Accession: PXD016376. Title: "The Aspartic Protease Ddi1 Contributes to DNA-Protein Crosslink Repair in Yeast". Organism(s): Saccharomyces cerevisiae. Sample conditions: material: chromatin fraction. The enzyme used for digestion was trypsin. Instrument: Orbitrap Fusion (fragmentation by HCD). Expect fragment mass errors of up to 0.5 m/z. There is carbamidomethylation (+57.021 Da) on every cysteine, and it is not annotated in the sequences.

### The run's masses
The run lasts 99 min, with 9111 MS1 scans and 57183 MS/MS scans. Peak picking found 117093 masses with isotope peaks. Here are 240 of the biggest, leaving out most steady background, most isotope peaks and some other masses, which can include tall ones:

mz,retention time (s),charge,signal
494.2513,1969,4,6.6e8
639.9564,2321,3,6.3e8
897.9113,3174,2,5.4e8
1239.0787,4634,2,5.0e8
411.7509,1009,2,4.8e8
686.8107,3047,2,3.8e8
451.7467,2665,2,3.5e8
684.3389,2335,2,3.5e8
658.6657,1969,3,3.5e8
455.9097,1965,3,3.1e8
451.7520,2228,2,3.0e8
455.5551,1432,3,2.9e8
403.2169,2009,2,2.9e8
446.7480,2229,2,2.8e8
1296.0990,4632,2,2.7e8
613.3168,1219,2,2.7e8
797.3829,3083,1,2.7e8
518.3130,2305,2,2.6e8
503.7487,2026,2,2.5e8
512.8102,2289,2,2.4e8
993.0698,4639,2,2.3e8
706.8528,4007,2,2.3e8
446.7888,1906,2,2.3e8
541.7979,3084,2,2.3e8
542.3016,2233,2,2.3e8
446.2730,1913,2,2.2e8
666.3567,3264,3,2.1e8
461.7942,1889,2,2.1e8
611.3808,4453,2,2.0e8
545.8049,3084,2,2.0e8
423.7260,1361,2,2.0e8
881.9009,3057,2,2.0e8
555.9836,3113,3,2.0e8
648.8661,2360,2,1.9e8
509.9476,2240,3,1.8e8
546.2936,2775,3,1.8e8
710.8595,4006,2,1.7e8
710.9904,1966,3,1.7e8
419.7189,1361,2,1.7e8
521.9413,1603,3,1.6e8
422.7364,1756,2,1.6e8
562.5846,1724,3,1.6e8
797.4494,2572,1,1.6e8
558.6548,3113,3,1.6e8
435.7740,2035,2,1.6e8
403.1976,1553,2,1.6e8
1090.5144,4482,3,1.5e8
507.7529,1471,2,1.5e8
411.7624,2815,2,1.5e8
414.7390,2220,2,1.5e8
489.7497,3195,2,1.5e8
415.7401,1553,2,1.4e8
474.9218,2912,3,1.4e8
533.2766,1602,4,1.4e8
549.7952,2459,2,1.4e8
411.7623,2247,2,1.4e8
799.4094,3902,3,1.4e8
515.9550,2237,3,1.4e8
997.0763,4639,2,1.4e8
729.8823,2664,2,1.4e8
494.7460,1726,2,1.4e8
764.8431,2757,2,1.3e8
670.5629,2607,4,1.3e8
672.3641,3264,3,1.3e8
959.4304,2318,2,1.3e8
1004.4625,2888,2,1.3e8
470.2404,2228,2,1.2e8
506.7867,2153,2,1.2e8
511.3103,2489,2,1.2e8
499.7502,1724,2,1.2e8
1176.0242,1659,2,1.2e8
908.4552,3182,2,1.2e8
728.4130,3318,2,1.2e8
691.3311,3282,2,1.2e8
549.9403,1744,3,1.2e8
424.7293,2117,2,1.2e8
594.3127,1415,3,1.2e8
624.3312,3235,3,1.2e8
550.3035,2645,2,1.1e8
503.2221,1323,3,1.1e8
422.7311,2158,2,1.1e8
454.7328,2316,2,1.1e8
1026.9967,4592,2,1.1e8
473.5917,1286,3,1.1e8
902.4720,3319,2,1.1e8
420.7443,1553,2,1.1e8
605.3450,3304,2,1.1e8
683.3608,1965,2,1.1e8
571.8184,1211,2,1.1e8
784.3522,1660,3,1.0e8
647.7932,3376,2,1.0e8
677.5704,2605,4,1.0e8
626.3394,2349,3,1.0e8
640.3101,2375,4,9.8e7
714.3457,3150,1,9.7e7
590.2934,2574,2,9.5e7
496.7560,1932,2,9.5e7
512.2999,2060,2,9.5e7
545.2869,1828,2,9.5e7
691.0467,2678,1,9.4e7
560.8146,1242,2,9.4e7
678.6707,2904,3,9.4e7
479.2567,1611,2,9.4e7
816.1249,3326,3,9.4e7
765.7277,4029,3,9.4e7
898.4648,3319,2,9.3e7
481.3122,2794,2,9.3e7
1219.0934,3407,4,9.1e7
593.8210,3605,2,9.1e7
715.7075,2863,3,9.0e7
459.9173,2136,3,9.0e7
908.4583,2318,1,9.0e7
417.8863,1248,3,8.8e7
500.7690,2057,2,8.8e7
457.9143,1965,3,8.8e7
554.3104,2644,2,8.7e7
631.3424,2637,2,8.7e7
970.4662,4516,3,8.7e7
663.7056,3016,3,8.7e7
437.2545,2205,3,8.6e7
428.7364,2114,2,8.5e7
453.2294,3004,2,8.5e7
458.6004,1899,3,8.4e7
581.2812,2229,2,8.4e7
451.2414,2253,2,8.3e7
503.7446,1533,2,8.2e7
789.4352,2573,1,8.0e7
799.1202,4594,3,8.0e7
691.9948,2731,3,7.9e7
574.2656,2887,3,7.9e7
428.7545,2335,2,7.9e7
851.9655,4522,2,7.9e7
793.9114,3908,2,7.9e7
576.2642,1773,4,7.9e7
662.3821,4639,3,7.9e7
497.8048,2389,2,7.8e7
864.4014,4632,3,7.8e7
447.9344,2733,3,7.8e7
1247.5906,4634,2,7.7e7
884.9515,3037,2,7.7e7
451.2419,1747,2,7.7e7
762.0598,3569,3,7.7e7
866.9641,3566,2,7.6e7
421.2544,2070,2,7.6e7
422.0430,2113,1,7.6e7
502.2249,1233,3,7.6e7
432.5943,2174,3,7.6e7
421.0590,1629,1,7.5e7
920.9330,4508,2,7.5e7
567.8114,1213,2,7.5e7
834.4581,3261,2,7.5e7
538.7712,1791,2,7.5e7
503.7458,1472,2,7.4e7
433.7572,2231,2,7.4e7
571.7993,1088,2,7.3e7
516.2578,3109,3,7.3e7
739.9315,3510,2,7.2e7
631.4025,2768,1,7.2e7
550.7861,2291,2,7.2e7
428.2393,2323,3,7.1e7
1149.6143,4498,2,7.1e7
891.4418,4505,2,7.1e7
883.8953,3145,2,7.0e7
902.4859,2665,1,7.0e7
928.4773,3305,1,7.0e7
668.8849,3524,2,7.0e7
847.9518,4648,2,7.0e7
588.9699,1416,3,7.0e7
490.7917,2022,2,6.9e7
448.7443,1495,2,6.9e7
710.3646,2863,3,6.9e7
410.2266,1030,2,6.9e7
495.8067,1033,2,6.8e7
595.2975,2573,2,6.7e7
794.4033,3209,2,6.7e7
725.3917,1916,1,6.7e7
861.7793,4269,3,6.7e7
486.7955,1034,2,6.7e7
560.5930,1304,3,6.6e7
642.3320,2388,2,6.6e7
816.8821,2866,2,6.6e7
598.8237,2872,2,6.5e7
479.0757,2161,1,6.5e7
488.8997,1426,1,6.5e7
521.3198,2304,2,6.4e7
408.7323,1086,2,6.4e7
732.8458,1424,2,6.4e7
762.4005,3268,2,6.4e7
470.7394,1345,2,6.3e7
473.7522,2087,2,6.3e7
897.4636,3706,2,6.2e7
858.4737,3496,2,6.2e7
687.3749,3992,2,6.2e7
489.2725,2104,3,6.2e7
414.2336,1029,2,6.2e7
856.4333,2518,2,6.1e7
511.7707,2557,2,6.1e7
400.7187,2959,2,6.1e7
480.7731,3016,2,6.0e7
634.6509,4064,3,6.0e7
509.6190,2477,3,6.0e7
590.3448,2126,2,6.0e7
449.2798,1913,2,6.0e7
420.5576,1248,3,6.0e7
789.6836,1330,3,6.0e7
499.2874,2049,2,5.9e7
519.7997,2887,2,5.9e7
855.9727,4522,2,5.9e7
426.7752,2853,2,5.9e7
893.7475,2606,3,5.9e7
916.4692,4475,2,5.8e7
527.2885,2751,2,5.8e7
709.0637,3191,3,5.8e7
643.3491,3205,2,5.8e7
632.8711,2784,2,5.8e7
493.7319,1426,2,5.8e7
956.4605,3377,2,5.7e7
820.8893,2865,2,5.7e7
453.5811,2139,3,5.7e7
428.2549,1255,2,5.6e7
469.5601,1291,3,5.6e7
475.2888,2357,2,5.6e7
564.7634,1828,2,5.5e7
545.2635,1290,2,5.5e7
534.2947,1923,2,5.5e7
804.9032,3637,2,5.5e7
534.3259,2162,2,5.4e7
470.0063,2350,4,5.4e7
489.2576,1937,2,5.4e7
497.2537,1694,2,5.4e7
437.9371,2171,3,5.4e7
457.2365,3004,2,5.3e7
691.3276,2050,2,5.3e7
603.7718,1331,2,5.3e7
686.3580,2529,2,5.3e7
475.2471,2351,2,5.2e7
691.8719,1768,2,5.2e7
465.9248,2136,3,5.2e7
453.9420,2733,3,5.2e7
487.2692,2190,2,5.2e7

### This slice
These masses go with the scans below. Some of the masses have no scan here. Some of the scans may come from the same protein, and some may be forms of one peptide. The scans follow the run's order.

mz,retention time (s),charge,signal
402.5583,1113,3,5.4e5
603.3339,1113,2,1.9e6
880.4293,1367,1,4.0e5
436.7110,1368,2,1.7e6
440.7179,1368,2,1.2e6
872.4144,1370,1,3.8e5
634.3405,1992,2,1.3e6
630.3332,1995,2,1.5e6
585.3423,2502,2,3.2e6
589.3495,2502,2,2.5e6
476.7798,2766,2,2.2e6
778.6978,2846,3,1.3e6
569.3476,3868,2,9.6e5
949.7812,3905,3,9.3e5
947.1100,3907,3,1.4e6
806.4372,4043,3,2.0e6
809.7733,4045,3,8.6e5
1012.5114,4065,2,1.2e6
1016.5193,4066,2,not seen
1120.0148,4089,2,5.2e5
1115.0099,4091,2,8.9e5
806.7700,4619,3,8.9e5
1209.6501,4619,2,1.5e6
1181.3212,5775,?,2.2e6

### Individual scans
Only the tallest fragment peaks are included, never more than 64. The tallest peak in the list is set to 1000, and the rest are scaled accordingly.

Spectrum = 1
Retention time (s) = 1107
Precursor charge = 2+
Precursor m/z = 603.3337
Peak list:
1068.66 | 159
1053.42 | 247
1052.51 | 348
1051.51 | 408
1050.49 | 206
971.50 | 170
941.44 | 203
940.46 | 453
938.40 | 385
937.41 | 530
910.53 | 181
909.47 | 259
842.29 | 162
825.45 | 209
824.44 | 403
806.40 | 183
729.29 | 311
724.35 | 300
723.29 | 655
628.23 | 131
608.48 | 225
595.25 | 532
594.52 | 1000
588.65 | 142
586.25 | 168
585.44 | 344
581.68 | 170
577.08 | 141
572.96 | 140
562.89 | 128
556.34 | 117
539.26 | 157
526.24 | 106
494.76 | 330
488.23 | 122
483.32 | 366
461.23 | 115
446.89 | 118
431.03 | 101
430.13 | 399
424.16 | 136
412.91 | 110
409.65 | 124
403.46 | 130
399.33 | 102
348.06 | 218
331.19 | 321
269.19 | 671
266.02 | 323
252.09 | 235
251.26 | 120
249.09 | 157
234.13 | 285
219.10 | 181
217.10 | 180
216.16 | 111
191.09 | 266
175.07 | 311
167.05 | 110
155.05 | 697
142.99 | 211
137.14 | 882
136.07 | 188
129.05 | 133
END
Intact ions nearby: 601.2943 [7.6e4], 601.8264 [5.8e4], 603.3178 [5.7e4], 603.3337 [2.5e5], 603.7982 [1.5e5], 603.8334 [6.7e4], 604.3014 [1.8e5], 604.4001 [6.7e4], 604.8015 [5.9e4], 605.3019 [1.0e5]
Putative IDs: {"R[Label:13C(6)15N(4)]QEAIDTLNK[Label:13C(6)15N(2)]": "99%"}
Protein: 1-acyl-sn-glycerol-3-phosphate acyltransferase (SLC1, P33333)
Peak annotations: 594.52 precursor-18(2+); 137.14 y1-18; 155.05 y1; 269.19 y2; 723.29 b6; 595.25 precursor-17(2+); 937.41 b8; 1051.51 b9; 824.44 b7; 938.40 b8 isotope; 483.32 y4; 724.35 b6 isotope; 252.09 y2-17; 608.48 b5; 825.45 b7 isotope; 806.40 b7-18; 424.16 b3

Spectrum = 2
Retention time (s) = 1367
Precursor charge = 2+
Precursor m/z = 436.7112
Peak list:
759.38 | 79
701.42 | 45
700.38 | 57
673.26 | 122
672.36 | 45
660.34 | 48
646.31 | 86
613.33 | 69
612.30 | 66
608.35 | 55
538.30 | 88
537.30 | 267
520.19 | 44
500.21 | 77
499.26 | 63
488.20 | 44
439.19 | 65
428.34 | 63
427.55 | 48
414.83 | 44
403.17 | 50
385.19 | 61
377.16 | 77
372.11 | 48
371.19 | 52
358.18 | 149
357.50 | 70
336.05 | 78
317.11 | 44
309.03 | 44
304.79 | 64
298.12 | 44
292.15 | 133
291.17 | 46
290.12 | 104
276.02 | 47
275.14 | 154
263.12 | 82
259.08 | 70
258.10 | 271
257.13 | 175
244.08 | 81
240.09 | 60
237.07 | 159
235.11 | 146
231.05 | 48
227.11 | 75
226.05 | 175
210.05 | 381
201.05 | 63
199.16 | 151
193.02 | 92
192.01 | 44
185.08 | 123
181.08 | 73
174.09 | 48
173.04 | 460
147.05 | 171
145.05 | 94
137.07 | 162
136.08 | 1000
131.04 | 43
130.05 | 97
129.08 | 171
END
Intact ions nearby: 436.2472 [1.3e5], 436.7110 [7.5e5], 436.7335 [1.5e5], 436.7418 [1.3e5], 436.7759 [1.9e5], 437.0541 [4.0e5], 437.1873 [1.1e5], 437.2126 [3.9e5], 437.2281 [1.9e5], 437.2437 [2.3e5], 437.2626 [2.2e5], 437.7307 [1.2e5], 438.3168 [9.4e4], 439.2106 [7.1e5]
Putative IDs: {"DGYVYQK": "85%"}
Protein: Methylenetetrahydrofolate reductase 2 (MET13, P53128)
Peak annotations: 136.08 imm(Y); 173.04 b2; 258.10 y2-17; 537.30 y4; 257.13 y2-18; 129.08 y1-18; 147.05 y1; 275.14 y2; 145.05 a2; 538.30 y4 isotope; 336.05 b3; 700.38 y5

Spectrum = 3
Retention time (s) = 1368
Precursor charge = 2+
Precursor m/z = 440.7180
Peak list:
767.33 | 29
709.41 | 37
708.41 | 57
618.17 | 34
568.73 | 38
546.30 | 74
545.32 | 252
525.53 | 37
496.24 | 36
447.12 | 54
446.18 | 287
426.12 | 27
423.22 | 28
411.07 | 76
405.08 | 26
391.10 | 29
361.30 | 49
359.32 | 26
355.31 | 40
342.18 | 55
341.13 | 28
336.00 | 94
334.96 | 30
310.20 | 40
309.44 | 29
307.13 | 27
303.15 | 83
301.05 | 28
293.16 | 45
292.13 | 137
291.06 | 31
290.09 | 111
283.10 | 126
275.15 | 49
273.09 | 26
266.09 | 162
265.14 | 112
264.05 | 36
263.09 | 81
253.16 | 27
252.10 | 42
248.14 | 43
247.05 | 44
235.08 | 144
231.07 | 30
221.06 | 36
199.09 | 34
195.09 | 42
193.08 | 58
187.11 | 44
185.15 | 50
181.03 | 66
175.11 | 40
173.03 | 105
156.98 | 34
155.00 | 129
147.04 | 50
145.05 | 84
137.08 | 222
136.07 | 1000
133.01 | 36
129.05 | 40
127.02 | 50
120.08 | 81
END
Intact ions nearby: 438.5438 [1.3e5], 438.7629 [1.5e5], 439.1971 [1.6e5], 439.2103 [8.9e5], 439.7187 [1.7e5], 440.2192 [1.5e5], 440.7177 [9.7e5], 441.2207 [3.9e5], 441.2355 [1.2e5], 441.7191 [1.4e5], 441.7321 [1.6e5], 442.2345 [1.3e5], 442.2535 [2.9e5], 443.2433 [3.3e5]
Compared with scan 2, this peptide measures about 8.01 Da heavier. The peaks in common include scan 2's b2 and b3. Moved by the same mass: that scan's y2 to 283.10, y4 to 545.32.
Putative IDs: {"DGYVYQK[Label:13C(6)15N(2)]": "99%"}
Protein: Methylenetetrahydrofolate reductase 2 (MET13, P53128)
Peak annotations: 136.07 imm(Y); 446.18 y3; 545.32 y4; 266.09 y2-17; 155.00 y1 or b2-18; 283.10 y2; 265.14 y2-18; 173.03 b2; 336.00 b3; 145.05 a2; 546.30 y4 isotope; 447.12 y3 isotope

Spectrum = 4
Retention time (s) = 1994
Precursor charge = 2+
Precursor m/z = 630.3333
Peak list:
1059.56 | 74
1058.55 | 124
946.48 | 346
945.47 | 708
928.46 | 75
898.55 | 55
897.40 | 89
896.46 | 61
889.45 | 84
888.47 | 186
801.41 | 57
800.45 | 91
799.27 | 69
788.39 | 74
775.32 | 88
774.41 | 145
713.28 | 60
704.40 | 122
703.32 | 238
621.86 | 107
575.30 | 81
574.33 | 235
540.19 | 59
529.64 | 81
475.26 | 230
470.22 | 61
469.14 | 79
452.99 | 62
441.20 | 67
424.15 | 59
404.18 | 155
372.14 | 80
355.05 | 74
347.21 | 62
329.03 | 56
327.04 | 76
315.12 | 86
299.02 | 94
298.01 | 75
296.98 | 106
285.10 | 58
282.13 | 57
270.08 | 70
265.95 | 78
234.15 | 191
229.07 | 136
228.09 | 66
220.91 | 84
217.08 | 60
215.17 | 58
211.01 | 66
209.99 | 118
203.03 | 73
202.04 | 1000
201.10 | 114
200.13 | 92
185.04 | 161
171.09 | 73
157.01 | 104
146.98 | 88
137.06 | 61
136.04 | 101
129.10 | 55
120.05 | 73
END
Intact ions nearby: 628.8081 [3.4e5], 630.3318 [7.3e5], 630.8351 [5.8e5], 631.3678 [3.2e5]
Putative IDs: {"SNIGNAEVAGLSK": "99%"}
Protein: High-affinity nicotinic acid transporter (TNA1, P53322)
Peak annotations: 202.04 b2; 945.47 y10; 946.48 y10 isotope; 703.32 y7; 574.33 y6; 475.26 y5; 234.15 y2; 888.47 y9; 185.04 b2-17; 404.18 y4; 774.41 y8; 1058.55 y11; 704.40 y7 isotope; 775.32 y8 isotope; 146.98 y1; 315.12 b3; 889.45 y9 isotope; 575.30 y6 isotope; 372.14 b4; 469.14 b5-17; 928.46 y10-17; 1059.56 y11 isotope; 355.05 b4-17; 347.21 y3; 896.46 b10-17; 217.08 y2-17; 540.19 b6-17; 129.10 y1-18

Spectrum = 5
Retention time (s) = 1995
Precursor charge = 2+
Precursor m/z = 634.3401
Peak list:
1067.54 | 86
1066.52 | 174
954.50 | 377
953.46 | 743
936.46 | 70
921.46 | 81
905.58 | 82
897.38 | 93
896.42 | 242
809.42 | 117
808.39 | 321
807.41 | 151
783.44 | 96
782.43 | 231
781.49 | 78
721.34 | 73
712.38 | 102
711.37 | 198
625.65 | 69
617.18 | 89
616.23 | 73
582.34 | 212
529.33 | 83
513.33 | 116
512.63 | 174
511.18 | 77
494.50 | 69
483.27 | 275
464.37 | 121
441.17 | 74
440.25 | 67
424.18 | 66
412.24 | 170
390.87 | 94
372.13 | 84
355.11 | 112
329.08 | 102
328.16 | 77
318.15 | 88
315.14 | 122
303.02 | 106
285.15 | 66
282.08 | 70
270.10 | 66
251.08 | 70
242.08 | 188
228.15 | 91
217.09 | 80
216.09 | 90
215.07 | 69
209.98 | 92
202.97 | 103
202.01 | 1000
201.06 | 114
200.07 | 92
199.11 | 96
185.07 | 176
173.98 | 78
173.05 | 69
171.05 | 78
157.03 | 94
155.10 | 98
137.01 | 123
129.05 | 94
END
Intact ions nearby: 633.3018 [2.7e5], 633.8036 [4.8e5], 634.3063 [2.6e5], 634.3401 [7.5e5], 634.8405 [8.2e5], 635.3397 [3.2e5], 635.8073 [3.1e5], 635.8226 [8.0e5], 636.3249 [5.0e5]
Against scan 4, this peptide measures about 8.01 Da heavier. Shared peaks include that scan's b2, b3 and b4. Moved by the same mass: scan 4's y1 to 155.10, y2 to 242.08, y4 to 412.24, y5 to 483.27, y6 to 582.34.
Putative IDs: {"SNIGNAEVAGLSK[Label:13C(6)15N(2)]": "99%"}
Protein: High-affinity nicotinic acid transporter (TNA1, P53322)
Peak annotations: 202.01 b2; 953.46 y10; 954.50 y10 isotope; 483.27 y5; 896.42 y9; 782.43 y8; 582.34 y6; 711.37 y7; 242.08 y2; 185.07 b2-17; 1066.52 y11; 412.24 y4; 137.01 y1-18; 315.14 b3; 355.11 b4-17 or y3; 712.38 y7 isotope; 155.10 y1; 783.44 y8 isotope; 897.38 y9 isotope; 1067.54 y11 isotope; 372.13 b4; 173.98 a2; 936.46 y10-17

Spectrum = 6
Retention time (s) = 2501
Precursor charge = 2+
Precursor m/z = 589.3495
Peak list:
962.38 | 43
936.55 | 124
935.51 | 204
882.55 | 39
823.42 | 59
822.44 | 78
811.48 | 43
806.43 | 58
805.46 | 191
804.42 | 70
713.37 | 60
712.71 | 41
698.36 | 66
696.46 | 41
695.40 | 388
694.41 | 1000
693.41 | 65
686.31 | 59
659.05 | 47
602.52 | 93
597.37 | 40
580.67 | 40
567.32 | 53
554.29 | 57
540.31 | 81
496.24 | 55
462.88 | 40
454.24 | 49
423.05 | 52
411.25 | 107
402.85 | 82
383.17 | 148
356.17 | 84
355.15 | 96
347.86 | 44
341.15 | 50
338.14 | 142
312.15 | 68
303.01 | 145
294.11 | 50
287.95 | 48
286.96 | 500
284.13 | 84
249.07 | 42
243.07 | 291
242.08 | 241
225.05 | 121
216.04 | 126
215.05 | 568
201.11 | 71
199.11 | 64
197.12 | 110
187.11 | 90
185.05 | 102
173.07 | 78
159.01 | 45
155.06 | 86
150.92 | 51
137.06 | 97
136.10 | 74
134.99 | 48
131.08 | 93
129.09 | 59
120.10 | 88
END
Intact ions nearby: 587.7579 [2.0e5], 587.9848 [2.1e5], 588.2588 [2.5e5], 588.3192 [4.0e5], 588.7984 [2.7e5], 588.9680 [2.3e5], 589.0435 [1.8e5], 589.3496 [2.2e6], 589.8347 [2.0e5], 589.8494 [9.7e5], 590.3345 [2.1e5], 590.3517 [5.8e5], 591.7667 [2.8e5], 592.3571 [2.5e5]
Putative IDs: {"EILQPTIVEK[Label:13C(6)15N(2)]": "99%"}
Protein: Methylenetetrahydrofolate reductase 2 (MET13, P53128)
Peak annotations: 694.41 y6; 215.05 a2; 695.40 y6 isotope; 243.07 b2; 935.51 y8; 805.46 y7-17; 383.17 y3; 338.14 b3-18; 936.55 y8 isotope; 225.05 b2-18; 137.06 y1-18; 155.06 y1; 284.13 y2; 356.17 b3; 402.85 y7-18(2+); 822.44 y7; 804.42 y7-18; 806.43 y7-17 isotope; 496.24 y4; 347.86 y6(2+); 597.37 y5

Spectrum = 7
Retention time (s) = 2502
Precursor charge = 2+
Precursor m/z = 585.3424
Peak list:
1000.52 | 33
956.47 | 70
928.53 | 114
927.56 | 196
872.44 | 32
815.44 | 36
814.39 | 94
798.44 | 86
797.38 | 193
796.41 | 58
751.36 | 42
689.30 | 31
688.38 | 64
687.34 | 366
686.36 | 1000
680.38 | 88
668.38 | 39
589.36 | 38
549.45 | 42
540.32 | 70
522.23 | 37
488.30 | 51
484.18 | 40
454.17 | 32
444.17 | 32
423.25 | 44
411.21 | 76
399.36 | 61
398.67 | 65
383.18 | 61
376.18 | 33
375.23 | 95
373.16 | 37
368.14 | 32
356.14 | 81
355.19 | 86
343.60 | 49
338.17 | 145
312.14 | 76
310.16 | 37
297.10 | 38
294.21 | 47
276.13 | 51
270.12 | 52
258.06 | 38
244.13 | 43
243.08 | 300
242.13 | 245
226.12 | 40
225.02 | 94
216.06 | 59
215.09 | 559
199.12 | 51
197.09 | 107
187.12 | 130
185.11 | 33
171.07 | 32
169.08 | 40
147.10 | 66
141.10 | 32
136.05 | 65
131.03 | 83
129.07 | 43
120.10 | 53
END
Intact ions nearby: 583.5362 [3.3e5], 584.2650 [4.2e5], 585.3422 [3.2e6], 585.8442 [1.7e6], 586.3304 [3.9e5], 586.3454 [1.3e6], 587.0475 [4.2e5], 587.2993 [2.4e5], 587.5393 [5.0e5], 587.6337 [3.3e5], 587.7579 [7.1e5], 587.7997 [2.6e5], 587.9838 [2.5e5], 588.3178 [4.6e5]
Against scan 6, the neutral mass is about 8.01 Da lighter. The peaks in common include scan 6's b2 and b3. Moved by the same mass: scan 6's y1 to 147.10, y2 to 276.13, y3 to 375.23, y4 to 488.30, y5 to 589.36.
Putative IDs: {"EILQPTIVEK": "99%"}
Protein: Methylenetetrahydrofolate reductase 2 (MET13, P53128)
Peak annotations: 686.36 y6; 215.09 a2; 687.34 y6 isotope; 243.08 b2; 927.56 y8; 797.38 y7-17; 338.17 b3-18; 928.53 y8 isotope; 375.23 y3; 225.02 b2-18; 814.39 y7; 798.44 y7-17 isotope; 356.14 b3; 147.10 y1; 796.41 y7-18; 276.13 y2; 488.30 y4; 129.07 y1-18; 484.18 b4; 668.38 y6-18; 258.06 y2-18; 589.36 y5; 815.44 y7 isotope; 376.18 y3 isotope

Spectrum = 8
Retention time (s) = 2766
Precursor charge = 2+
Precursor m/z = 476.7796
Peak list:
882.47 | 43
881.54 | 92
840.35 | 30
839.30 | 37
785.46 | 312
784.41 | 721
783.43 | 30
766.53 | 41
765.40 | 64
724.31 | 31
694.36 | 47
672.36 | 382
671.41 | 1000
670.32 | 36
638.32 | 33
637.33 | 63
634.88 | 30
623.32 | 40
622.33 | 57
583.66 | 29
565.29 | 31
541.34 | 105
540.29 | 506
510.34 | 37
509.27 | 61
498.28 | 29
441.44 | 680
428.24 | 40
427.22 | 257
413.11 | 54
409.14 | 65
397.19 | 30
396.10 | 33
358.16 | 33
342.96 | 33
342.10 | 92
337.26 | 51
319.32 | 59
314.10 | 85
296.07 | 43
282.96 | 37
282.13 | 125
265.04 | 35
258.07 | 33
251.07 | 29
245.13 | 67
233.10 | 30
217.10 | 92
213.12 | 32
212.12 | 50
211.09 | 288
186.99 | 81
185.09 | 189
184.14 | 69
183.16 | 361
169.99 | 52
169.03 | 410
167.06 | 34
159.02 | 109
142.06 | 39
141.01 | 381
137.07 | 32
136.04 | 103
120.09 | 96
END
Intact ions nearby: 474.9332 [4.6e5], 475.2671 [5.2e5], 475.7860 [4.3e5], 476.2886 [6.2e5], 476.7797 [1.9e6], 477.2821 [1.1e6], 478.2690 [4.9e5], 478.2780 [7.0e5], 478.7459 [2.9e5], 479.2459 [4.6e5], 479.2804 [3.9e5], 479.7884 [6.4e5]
Putative IDs: {"APLMILER[Label:13C(6)15N(4)]": "99%"}
Protein: Methylenetetrahydrofolate reductase 2 (MET13, P53128)
Peak annotations: 671.41 y5; 784.41 y6; 441.44 y7(2+); 540.29 y4; 169.03 b2; 672.36 y5 isotope; 141.01 a2; 785.46 y6 isotope; 427.22 y3; 185.09 y1; 282.13 b3; 541.34 y4 isotope; 881.54 y7; 314.10 y2; 409.14 y3-18; 413.11 b4; 296.07 y2-18; 882.47 y7 isotope; 428.24 y3 isotope; 167.06 y1-18; 498.28 a5

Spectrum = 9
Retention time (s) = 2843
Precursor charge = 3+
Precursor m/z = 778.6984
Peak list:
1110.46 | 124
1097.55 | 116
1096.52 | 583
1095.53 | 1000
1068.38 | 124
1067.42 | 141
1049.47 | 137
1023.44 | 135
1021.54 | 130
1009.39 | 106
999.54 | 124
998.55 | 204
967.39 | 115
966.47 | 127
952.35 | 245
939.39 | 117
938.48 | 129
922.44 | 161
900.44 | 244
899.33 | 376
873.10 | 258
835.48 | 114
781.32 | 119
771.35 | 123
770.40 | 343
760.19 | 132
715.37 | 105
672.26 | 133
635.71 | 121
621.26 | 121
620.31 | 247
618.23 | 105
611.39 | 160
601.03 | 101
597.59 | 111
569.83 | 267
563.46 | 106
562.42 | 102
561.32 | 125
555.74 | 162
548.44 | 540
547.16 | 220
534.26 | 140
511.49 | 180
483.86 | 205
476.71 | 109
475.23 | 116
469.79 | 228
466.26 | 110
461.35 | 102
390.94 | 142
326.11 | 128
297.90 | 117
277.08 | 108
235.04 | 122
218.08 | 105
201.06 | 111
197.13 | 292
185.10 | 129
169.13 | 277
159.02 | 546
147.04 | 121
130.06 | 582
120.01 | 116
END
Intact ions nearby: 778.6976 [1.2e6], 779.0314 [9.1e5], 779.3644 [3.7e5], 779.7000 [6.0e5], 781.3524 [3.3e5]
Putative IDs: {"GDPPRDAENWTPVEGGFQYAK": "90%"}
Protein: Methylenetetrahydrofolate reductase 2 (MET13, P53128)
Peak annotations: 1095.53 y10; 1096.52 y10 isotope; 130.06 y1-17; 159.02 imm(W); 548.44 y10(2+); 899.33 y8; 770.40 y7; 569.83 b10(2+); 620.31 b11(2+) or b6-18; 952.35 b9; 900.44 y8 isotope; 998.55 y9; 611.39 b11-18(2+); 999.54 y9 isotope; 771.35 y7 isotope; 147.04 y1; 120.01 imm(F); 476.71 b9(2+); 218.08 y2

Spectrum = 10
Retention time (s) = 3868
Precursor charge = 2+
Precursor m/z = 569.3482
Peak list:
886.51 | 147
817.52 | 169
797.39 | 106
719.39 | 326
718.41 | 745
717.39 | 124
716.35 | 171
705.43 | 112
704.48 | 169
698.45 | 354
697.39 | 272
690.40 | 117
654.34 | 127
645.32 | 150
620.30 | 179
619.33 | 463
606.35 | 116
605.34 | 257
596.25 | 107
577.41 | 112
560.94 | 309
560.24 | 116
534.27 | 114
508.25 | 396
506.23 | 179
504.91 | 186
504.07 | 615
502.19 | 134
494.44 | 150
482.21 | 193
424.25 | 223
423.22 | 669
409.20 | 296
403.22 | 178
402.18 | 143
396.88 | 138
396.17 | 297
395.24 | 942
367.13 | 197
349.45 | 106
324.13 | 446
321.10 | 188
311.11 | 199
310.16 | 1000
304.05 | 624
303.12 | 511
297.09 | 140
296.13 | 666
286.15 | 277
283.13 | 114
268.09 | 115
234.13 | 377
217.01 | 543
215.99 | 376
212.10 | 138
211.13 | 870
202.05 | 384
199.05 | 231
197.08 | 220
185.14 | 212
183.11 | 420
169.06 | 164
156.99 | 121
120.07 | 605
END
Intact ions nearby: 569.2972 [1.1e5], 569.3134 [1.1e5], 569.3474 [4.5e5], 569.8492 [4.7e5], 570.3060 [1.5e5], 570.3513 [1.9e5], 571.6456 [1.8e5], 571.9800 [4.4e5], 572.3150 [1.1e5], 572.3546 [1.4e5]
Putative IDs: {"IPIVPVVVSNT": "99%"}
Protein: 1-acyl-sn-glycerol-3-phosphate acyltransferase (SLC1, P33333)
Peak annotations: 395.24 a4; 211.13 b2; 718.41 b7; 423.22 b4; 296.13 a3; 120.07 y1; 619.33 b6; 324.13 b3; 183.11 a2; 234.13 y2; 719.39 b7 isotope; 424.25 b4 isotope; 321.10 y3; 620.30 b6 isotope; 817.52 b8; 886.51 b9-18; 402.18 y4-18; 502.19 y5-17 or b5-18; 690.40 a7; 560.24 precursor-18(2+); 797.39 y8-17

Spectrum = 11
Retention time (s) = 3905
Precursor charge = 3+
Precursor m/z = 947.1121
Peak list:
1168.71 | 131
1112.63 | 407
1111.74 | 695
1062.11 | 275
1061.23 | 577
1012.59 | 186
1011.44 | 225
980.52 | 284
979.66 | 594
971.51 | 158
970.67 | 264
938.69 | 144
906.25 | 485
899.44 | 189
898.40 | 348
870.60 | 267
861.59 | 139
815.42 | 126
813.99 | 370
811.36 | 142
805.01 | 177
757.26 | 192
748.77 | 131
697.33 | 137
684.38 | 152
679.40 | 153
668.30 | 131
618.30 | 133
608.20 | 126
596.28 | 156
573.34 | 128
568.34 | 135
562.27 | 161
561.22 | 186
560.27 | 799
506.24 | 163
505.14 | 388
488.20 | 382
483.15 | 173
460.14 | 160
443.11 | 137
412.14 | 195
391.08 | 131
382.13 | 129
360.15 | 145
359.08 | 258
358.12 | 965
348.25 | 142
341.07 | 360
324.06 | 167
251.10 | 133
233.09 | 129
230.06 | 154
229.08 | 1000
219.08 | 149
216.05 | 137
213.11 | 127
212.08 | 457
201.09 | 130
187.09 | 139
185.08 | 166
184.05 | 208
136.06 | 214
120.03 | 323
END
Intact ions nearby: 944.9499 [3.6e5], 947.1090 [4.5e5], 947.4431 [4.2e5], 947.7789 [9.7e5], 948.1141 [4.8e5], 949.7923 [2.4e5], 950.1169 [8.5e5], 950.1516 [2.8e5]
Putative IDs: {"NNEFLTYFAIDSQGDLLSNHPDNSK": "99%"}
Protein: Methylenetetrahydrofolate reductase 2 (MET13, P53128)
Peak annotations: 229.08 b2; 358.12 b3; 560.27 y5; 1111.74 y20(2+); 979.66 y18(2+); 1061.23 y19(2+); 906.25 y17(2+); 212.08 b2-17; 505.14 b4; 488.20 b4-17; 813.99 y15(2+); 341.07 b3-17; 898.40 y8; 120.03 imm(F); 870.60 y16(2+); 359.08 b3 isotope; 1011.44 y9; 136.06 imm(Y); 899.44 y8 isotope; 561.22 y5 isotope; 805.01 y15-18(2+); 506.24 b4 isotope; 348.25 y3; 811.36 y7; 861.59 y16-18(2+); 697.33 y6; 618.30 b5; 201.09 a2

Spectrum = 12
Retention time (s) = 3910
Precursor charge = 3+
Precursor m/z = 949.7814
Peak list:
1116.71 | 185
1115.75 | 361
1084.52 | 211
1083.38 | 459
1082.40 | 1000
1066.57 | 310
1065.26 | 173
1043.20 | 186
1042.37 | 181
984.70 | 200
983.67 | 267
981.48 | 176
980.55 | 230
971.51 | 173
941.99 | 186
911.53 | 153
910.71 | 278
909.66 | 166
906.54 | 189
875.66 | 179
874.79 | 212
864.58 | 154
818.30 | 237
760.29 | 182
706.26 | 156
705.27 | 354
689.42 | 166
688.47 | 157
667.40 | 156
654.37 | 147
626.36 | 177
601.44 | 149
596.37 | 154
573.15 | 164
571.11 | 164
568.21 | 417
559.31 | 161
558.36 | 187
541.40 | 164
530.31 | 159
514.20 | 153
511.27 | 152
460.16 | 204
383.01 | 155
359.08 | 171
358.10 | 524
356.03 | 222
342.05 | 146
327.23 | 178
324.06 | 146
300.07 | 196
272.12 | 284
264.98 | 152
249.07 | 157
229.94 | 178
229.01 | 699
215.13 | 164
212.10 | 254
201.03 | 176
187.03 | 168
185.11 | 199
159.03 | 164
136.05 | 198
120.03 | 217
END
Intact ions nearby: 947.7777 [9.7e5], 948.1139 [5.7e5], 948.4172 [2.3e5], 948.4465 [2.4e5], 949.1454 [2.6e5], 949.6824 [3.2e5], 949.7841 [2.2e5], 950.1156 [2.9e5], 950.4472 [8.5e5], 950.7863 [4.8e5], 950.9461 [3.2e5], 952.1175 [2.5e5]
Relative to scan 11, this peptide measures about 8.01 Da heavier. Shared peaks include that scan's b2 and b3. Moved by the same mass, divided by the ion's charge: scan 11's y3 to 356.03, y5 to 568.21, y6 to 705.27, y15(2+) to 818.30, y18(2+) to 983.67.
Putative IDs: {"NNEFLTYFAIDSQGDLLSNHPDNSK[Label:13C(6)15N(2)]": "99%"}
Protein: Methylenetetrahydrofolate reductase 2 (MET13, P53128)
Peak annotations: 1082.40 b9-18; 229.01 b2; 358.10 b3; 1083.38 b9-18 isotope; 568.21 y5; 1115.75 y20(2+); 705.27 y6; 983.67 y18(2+); 818.30 y15(2+); 356.03 y3; 120.03 imm(F); 136.05 imm(Y); 760.29 y14(2+); 201.03 a2; 971.51 b17(2+); 1065.26 y19(2+); 359.08 b3 isotope; 706.26 y6 isotope

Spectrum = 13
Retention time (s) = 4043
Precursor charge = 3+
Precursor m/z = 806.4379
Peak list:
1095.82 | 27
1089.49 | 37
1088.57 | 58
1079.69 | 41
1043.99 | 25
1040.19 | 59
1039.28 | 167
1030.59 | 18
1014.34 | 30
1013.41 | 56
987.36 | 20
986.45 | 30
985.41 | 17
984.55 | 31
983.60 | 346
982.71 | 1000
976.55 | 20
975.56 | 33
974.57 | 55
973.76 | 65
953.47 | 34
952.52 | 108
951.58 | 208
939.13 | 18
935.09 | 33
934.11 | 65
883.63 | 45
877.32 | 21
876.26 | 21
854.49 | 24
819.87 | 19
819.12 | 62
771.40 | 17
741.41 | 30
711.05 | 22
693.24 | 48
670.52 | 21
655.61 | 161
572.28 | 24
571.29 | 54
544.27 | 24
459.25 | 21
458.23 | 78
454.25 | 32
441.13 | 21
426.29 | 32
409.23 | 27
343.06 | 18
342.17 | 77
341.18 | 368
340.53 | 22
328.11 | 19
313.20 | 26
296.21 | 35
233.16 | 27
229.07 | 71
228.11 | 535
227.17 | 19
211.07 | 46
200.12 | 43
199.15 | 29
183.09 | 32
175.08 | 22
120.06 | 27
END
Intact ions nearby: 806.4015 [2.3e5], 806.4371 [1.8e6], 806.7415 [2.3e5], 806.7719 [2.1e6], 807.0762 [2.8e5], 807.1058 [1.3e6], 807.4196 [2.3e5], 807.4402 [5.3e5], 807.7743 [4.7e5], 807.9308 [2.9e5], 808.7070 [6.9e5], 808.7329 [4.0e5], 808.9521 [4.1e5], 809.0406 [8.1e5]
Putative IDs: {"LNILPTESEFNAHPLAVLPWR": "99%"}
Protein: Methylenetetrahydrofolate reductase 2 (MET13, P53128)
Peak annotations: 982.71 y17(2+); 228.11 b2; 341.18 b3; 951.58 y8; 1039.28 y18(2+); 655.61 y17(3+); 952.52 y8 isotope; 458.23 y3; 934.11 y16(2+); 819.12 y14(2+); 1088.57 y9; 571.29 y4; 211.07 b2-17; 883.63 y15(2+); 200.12 a2; 1089.49 y9 isotope; 426.29 a4; 454.25 b4; 741.41 y6; 120.06 imm(F); 313.20 a3; 854.49 y7; 572.28 y4 isotope; 711.05 y12(2+); 175.08 y1; 459.25 y3 isotope; 670.52 y5

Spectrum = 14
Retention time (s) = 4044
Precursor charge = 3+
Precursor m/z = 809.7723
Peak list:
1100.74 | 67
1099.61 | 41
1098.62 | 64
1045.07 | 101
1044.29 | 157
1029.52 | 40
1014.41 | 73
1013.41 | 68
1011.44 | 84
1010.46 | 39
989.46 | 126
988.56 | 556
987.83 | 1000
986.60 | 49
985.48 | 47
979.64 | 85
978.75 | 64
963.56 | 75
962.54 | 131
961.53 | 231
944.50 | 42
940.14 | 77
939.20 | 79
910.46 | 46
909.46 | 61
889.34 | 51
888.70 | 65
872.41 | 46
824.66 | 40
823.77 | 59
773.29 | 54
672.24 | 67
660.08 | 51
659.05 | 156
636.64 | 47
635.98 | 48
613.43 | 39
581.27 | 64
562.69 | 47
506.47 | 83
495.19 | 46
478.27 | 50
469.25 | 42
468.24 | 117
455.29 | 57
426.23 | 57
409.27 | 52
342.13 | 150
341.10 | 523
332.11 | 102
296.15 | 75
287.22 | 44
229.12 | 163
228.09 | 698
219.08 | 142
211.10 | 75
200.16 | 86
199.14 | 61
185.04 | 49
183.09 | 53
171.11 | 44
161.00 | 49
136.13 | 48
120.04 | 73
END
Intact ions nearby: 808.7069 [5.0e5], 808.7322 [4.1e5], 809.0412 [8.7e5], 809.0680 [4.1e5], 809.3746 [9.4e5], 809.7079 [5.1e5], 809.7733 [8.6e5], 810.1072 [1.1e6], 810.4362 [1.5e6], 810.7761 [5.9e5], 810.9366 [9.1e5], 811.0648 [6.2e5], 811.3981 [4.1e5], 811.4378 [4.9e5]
Against scan 13, this peptide measures about 10.00 Da heavier. Recurring here: scan 13's b2 and b3. Moved by the same mass: that scan's y1 to 185.04, y3 to 468.24, y4 to 581.27, y8 to 961.53, y9 to 1098.62.
Putative IDs: {"LNILPTESEFNAHPLAVLPWR[Label:13C(6)15N(4)]": "99%"}
Protein: Methylenetetrahydrofolate reductase 2 (MET13, P53128)
Peak annotations: 987.83 y17(2+); 228.09 b2; 341.10 b3; 961.53 y8; 1044.29 y18(2+); 659.05 y17(3+); 962.54 y8 isotope; 468.24 y3; 200.16 a2; 939.20 y16(2+); 211.10 b2-17; 120.04 imm(F); 1100.74 y19(2+); 888.70 y15(2+); 1098.62 y9; 581.27 y4; 185.04 y1; 469.25 y3 isotope; 944.50 y8-17; 1099.61 y9 isotope

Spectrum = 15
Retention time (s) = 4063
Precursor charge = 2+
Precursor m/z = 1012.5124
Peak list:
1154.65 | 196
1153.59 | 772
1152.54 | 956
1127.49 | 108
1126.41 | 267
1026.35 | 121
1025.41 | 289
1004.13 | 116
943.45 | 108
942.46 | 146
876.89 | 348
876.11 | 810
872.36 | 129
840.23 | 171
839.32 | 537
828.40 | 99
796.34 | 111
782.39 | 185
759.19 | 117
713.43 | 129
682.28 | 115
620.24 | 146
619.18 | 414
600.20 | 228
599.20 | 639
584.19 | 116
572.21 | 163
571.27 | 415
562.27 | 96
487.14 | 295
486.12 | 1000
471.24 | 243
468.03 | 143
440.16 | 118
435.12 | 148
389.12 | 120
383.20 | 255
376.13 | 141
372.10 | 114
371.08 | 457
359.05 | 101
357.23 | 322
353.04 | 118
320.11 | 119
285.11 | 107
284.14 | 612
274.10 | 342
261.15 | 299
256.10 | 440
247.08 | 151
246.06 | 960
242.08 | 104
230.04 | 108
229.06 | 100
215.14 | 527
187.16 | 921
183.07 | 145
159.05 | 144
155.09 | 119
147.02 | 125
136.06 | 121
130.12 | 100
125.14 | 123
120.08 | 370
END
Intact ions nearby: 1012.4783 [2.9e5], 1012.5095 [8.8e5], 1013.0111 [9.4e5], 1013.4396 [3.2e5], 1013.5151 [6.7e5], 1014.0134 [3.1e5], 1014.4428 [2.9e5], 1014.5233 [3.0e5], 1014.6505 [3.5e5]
Putative IDs: {"CLPWSDIPINDEINPIK": "99%"}
Protein: Methylenetetrahydrofolate reductase 2 (MET13, P53128)
Peak annotations: 246.06 a2; 1152.54 y10; 876.11 y15(2+); 1153.59 y10 isotope; 371.08 b3; 256.10 b2-18; 274.10 b2; 357.23 y3; 471.24 y4; 942.46 y8; 159.05 imm(W); 713.43 y6; 872.36 b7; 147.02 y1; 353.04 b3-18; 759.19 b6; 584.19 y5; 372.10 b3 isotope; 943.45 y8 isotope; 242.08 y2-18; 828.40 y7

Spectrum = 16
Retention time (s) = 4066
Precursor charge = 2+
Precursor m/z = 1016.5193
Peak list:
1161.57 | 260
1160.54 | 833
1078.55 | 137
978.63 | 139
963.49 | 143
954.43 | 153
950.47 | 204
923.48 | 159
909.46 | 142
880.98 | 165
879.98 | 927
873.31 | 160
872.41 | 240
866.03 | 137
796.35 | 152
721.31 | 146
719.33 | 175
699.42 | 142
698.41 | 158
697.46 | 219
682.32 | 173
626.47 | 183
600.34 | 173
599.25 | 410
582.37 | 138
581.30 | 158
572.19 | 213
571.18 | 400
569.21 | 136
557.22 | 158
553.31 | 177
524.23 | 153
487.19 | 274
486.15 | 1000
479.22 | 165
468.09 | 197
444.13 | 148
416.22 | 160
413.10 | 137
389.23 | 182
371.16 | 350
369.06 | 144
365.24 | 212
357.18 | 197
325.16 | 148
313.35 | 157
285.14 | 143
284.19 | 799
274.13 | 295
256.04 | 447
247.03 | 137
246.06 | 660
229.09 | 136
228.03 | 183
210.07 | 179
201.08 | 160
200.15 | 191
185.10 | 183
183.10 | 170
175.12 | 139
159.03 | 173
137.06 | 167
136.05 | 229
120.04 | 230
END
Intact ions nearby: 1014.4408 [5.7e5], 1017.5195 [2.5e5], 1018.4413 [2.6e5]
Against scan 15, the neutral mass is about 8.01 Da heavier. Recurring here: that scan's b2, b3 and b7. Moved by the same mass: scan 15's y3 to 365.24, y4 to 479.22, y6 to 721.31, y8 to 950.47, y10 to 1160.54.
Putative IDs: {"CLPWSDIPINDEINPIK[Label:13C(6)15N(2)]": "99%"}
Protein: Methylenetetrahydrofolate reductase 2 (MET13, P53128)
Peak annotations: 879.98 y15(2+); 1160.54 y10; 246.06 a2; 256.04 b2-18; 371.16 b3; 274.13 b2; 1161.57 y10 isotope; 872.41 b7; 365.24 y3; 950.47 y8; 159.03 imm(W); 479.22 y4; 873.31 b7 isotope; 557.22 b4; 721.31 y6

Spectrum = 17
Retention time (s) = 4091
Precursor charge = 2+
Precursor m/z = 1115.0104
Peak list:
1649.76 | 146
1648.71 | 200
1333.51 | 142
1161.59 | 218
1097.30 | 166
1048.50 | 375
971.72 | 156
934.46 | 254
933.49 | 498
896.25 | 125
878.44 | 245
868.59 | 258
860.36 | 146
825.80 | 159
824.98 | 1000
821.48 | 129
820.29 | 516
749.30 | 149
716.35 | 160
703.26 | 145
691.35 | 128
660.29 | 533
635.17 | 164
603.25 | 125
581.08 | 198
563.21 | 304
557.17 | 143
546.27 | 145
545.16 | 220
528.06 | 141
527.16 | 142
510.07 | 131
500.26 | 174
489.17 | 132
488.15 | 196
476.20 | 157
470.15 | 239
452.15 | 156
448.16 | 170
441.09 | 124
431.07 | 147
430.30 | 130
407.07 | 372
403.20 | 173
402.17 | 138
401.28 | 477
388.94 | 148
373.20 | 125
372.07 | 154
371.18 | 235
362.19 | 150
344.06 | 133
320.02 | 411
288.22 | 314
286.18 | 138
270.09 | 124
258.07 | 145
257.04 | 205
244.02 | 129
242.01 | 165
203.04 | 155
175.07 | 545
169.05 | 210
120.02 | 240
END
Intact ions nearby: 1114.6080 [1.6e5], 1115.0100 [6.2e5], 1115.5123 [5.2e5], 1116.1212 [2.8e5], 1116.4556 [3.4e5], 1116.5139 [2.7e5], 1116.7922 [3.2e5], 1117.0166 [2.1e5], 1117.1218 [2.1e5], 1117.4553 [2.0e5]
Putative IDs: {"FGDSSSPAFGDLDLCGSDLIR": "99%"}
Protein: Methylenetetrahydrofolate reductase 2 (MET13, P53128)
Peak annotations: 824.98 y15(2+); 175.07 y1; 660.29 y6; 820.29 y7; 933.49 y8; 401.28 y3; 320.02 b3; 1048.50 y9; 407.07 b4; 288.22 y2; 563.21 b6-18; 868.59 y16(2+); 934.46 y8 isotope; 878.44 b9-18; 1161.59 y10; 1648.71 y15; 581.08 b6; 476.20 b5-18; 749.30 b8; 388.94 b4-18; 1649.76 y15 isotope; 1333.51 y12; 402.17 y3 isotope; 821.48 y7 isotope; 603.25 y5; 896.25 b9; 270.09 y2-18

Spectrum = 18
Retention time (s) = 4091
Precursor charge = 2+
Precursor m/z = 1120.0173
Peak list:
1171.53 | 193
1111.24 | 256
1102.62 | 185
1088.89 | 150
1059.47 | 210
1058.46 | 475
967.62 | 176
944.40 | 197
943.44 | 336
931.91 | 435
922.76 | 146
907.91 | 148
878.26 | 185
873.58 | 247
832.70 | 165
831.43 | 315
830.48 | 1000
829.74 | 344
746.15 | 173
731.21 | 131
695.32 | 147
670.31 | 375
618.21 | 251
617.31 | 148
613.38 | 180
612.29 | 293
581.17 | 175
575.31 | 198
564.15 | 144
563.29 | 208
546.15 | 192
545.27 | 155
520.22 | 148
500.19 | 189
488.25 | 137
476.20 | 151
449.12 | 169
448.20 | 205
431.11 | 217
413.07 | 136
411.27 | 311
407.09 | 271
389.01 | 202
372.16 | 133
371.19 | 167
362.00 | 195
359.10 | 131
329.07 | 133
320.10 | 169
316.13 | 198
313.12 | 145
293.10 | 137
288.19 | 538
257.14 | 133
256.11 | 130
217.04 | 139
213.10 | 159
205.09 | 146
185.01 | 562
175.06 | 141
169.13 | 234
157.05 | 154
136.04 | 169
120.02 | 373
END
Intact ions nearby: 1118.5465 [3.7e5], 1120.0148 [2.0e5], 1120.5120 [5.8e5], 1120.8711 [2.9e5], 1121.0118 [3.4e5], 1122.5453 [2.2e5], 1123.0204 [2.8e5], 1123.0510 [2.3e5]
Compared with scan 17, this peptide measures about 10.01 Da heavier. The peaks in common include that scan's b3, b4 and b6. Moved by the same mass: scan 17's y1 to 185.01, y3 to 411.27, y6 to 670.31, y7 to 830.48, y8 to 943.44.
Putative IDs: {"FGDSSSPAFGDLDLCGSDLIR[Label:13C(6)15N(4)]": "99%"}
Protein: Methylenetetrahydrofolate reductase 2 (MET13, P53128)
Peak annotations: 830.48 y7; 185.01 y1; 1058.46 y9; 670.31 y6; 829.74 y15(2+); 943.44 y8; 831.43 y7 isotope; 411.27 y3; 407.09 b4; 1111.24 precursor-18(2+); 873.58 y16(2+); 1059.47 y9 isotope; 389.01 b4-18; 944.40 y8 isotope; 1171.53 y10; 878.26 b9-18; 581.17 b6; 320.10 b3; 476.20 b5-18; 205.09 b2; 731.21 b8-18

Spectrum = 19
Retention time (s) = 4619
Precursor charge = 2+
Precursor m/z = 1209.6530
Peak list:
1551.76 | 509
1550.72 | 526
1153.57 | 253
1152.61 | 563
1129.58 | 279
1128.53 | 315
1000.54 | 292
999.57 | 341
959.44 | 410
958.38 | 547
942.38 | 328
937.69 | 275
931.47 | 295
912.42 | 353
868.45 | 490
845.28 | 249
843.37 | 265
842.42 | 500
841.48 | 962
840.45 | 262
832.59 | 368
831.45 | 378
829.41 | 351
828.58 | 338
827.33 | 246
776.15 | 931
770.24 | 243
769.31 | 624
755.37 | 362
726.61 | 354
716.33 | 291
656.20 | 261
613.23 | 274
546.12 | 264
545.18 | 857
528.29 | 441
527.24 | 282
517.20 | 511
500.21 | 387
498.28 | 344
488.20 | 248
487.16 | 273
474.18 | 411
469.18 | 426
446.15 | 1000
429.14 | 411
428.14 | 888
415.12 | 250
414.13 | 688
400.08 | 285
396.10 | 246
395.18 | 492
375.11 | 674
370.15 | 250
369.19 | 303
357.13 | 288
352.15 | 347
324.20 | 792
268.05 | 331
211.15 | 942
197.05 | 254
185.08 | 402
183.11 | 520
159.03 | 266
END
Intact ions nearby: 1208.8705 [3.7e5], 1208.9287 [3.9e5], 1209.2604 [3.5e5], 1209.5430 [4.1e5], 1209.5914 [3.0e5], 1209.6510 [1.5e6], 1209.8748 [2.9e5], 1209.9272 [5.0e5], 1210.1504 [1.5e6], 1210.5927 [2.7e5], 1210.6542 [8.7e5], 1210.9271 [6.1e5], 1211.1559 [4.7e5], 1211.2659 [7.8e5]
Putative IDs: {"AAGMDVPIIPGIMPITTYAAFLR": "90%"}
Protein: Methylenetetrahydrofolate reductase 2 (MET13, P53128)
Peak annotations: 446.15 b5; 841.48 y7; 776.15 y14(2+); 428.14 b5-18; 545.18 b6; 1152.61 y10; 1550.72 y14; 517.20 a6; 1551.76 y14 isotope; 842.42 y7 isotope; 868.45 b9; 755.37 b8; 942.38 y8; 527.24 b6-18; 937.69 y17(2+); 546.12 b6 isotope; 840.45 a9; 1153.57 y10 isotope

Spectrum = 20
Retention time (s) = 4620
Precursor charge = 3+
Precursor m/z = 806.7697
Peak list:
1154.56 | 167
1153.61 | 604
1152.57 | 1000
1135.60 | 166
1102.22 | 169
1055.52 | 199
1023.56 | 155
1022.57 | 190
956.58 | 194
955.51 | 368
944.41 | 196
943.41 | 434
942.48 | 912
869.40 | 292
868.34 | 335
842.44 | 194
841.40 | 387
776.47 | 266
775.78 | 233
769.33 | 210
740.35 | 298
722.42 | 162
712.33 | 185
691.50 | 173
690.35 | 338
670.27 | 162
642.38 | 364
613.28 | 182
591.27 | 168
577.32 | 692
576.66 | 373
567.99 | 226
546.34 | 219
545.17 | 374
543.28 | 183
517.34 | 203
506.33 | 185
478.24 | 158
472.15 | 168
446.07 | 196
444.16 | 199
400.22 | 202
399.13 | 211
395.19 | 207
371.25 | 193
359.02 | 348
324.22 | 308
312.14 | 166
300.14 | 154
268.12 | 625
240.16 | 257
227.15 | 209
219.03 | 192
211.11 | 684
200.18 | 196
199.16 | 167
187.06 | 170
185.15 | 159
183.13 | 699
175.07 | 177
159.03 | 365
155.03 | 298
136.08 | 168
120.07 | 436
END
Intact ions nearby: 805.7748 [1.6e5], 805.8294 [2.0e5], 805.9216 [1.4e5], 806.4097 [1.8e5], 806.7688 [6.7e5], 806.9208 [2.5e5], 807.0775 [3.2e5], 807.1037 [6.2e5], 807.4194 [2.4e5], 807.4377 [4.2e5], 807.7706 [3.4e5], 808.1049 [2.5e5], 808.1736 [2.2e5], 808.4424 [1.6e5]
Same neutral mass as scan 19, at another charge and at about the same time. Shared peaks include scan 19's b5, b6, b9, y7, y8, y10 and y14(2+).
Putative IDs: {"AAGMDVPIIPGIMPITTYAAFLR": "99%"}
Protein: Methylenetetrahydrofolate reductase 2 (MET13, P53128)
Peak annotations: 1152.57 y10; 942.48 y8; 577.32 y5; 1153.61 y10 isotope; 120.07 imm(F); 943.41 y8 isotope; 841.40 y7; 545.17 b6; 642.38 y11(2+); 868.34 b9; 740.35 y6; 775.78 y14(2+); 1055.52 y9; 446.07 b5; 200.18 b3; 842.44 y7 isotope; 1022.57 b11; 506.33 y4; 175.07 y1; 136.08 imm(Y); 1135.60 b12; 722.42 y6-18; 1023.56 b11 isotope

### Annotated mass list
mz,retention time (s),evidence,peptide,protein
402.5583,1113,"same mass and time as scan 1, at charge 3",R[Label:13C(6)15N(4)]QEAIDTLNK[Label:13C(6)15N(2)],SLC1
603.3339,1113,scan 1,R[Label:13C(6)15N(4)]QEAIDTLNK[Label:13C(6)15N(2)],SLC1
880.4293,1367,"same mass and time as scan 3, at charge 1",DGYVYQK[Label:13C(6)15N(2)],MET13
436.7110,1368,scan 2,DGYVYQK,MET13
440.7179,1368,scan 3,DGYVYQK[Label:13C(6)15N(2)],MET13
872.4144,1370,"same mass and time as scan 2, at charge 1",DGYVYQK,MET13
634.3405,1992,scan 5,SNIGNAEVAGLSK[Label:13C(6)15N(2)],TNA1
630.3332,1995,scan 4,SNIGNAEVAGLSK,TNA1
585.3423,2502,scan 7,EILQPTIVEK,MET13
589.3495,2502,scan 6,EILQPTIVEK[Label:13C(6)15N(2)],MET13
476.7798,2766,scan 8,APLMILER[Label:13C(6)15N(4)],MET13
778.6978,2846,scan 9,GDPPRDAENWTPVEGGFQYAK,MET13
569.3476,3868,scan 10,IPIVPVVVSNT,SLC1
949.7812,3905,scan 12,NNEFLTYFAIDSQGDLLSNHPDNSK[Label:13C(6)15N(2)],MET13
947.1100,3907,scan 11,NNEFLTYFAIDSQGDLLSNHPDNSK,MET13
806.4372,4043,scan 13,LNILPTESEFNAHPLAVLPWR,MET13
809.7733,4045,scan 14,LNILPTESEFNAHPLAVLPWR[Label:13C(6)15N(4)],MET13
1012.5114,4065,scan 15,CLPWSDIPINDEINPIK,MET13
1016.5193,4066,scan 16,CLPWSDIPINDEINPIK[Label:13C(6)15N(2)],MET13
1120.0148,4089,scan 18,FGDSSSPAFGDLDLCGSDLIR[Label:13C(6)15N(4)],MET13
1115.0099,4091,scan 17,FGDSSSPAFGDLDLCGSDLIR,MET13
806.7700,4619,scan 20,AAGMDVPIIPGIMPITTYAAFLR,MET13
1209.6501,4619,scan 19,AAGMDVPIIPGIMPITTYAAFLR,MET13
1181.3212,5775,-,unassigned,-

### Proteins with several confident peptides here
- Scans 1 and 10: 2 peptides of 1-acyl-sn-glycerol-3-phosphate acyltransferase (SLC1, P33333). These scans cover residues 130-139 and 183-193 of its 303 residues.
- Scans 2, 3, 6, 7, 8, 9, 11, 12, 13, 14, 15, 16, 17, 18, 19 and 20: 9 peptides of Methylenetetrahydrofolate reductase 2 (MET13, P53128). These scans cover residues 115-135, 206-228, 289-317, 358-378, 411-427, 463-469, 490-514 and 527-536 of its 600 residues.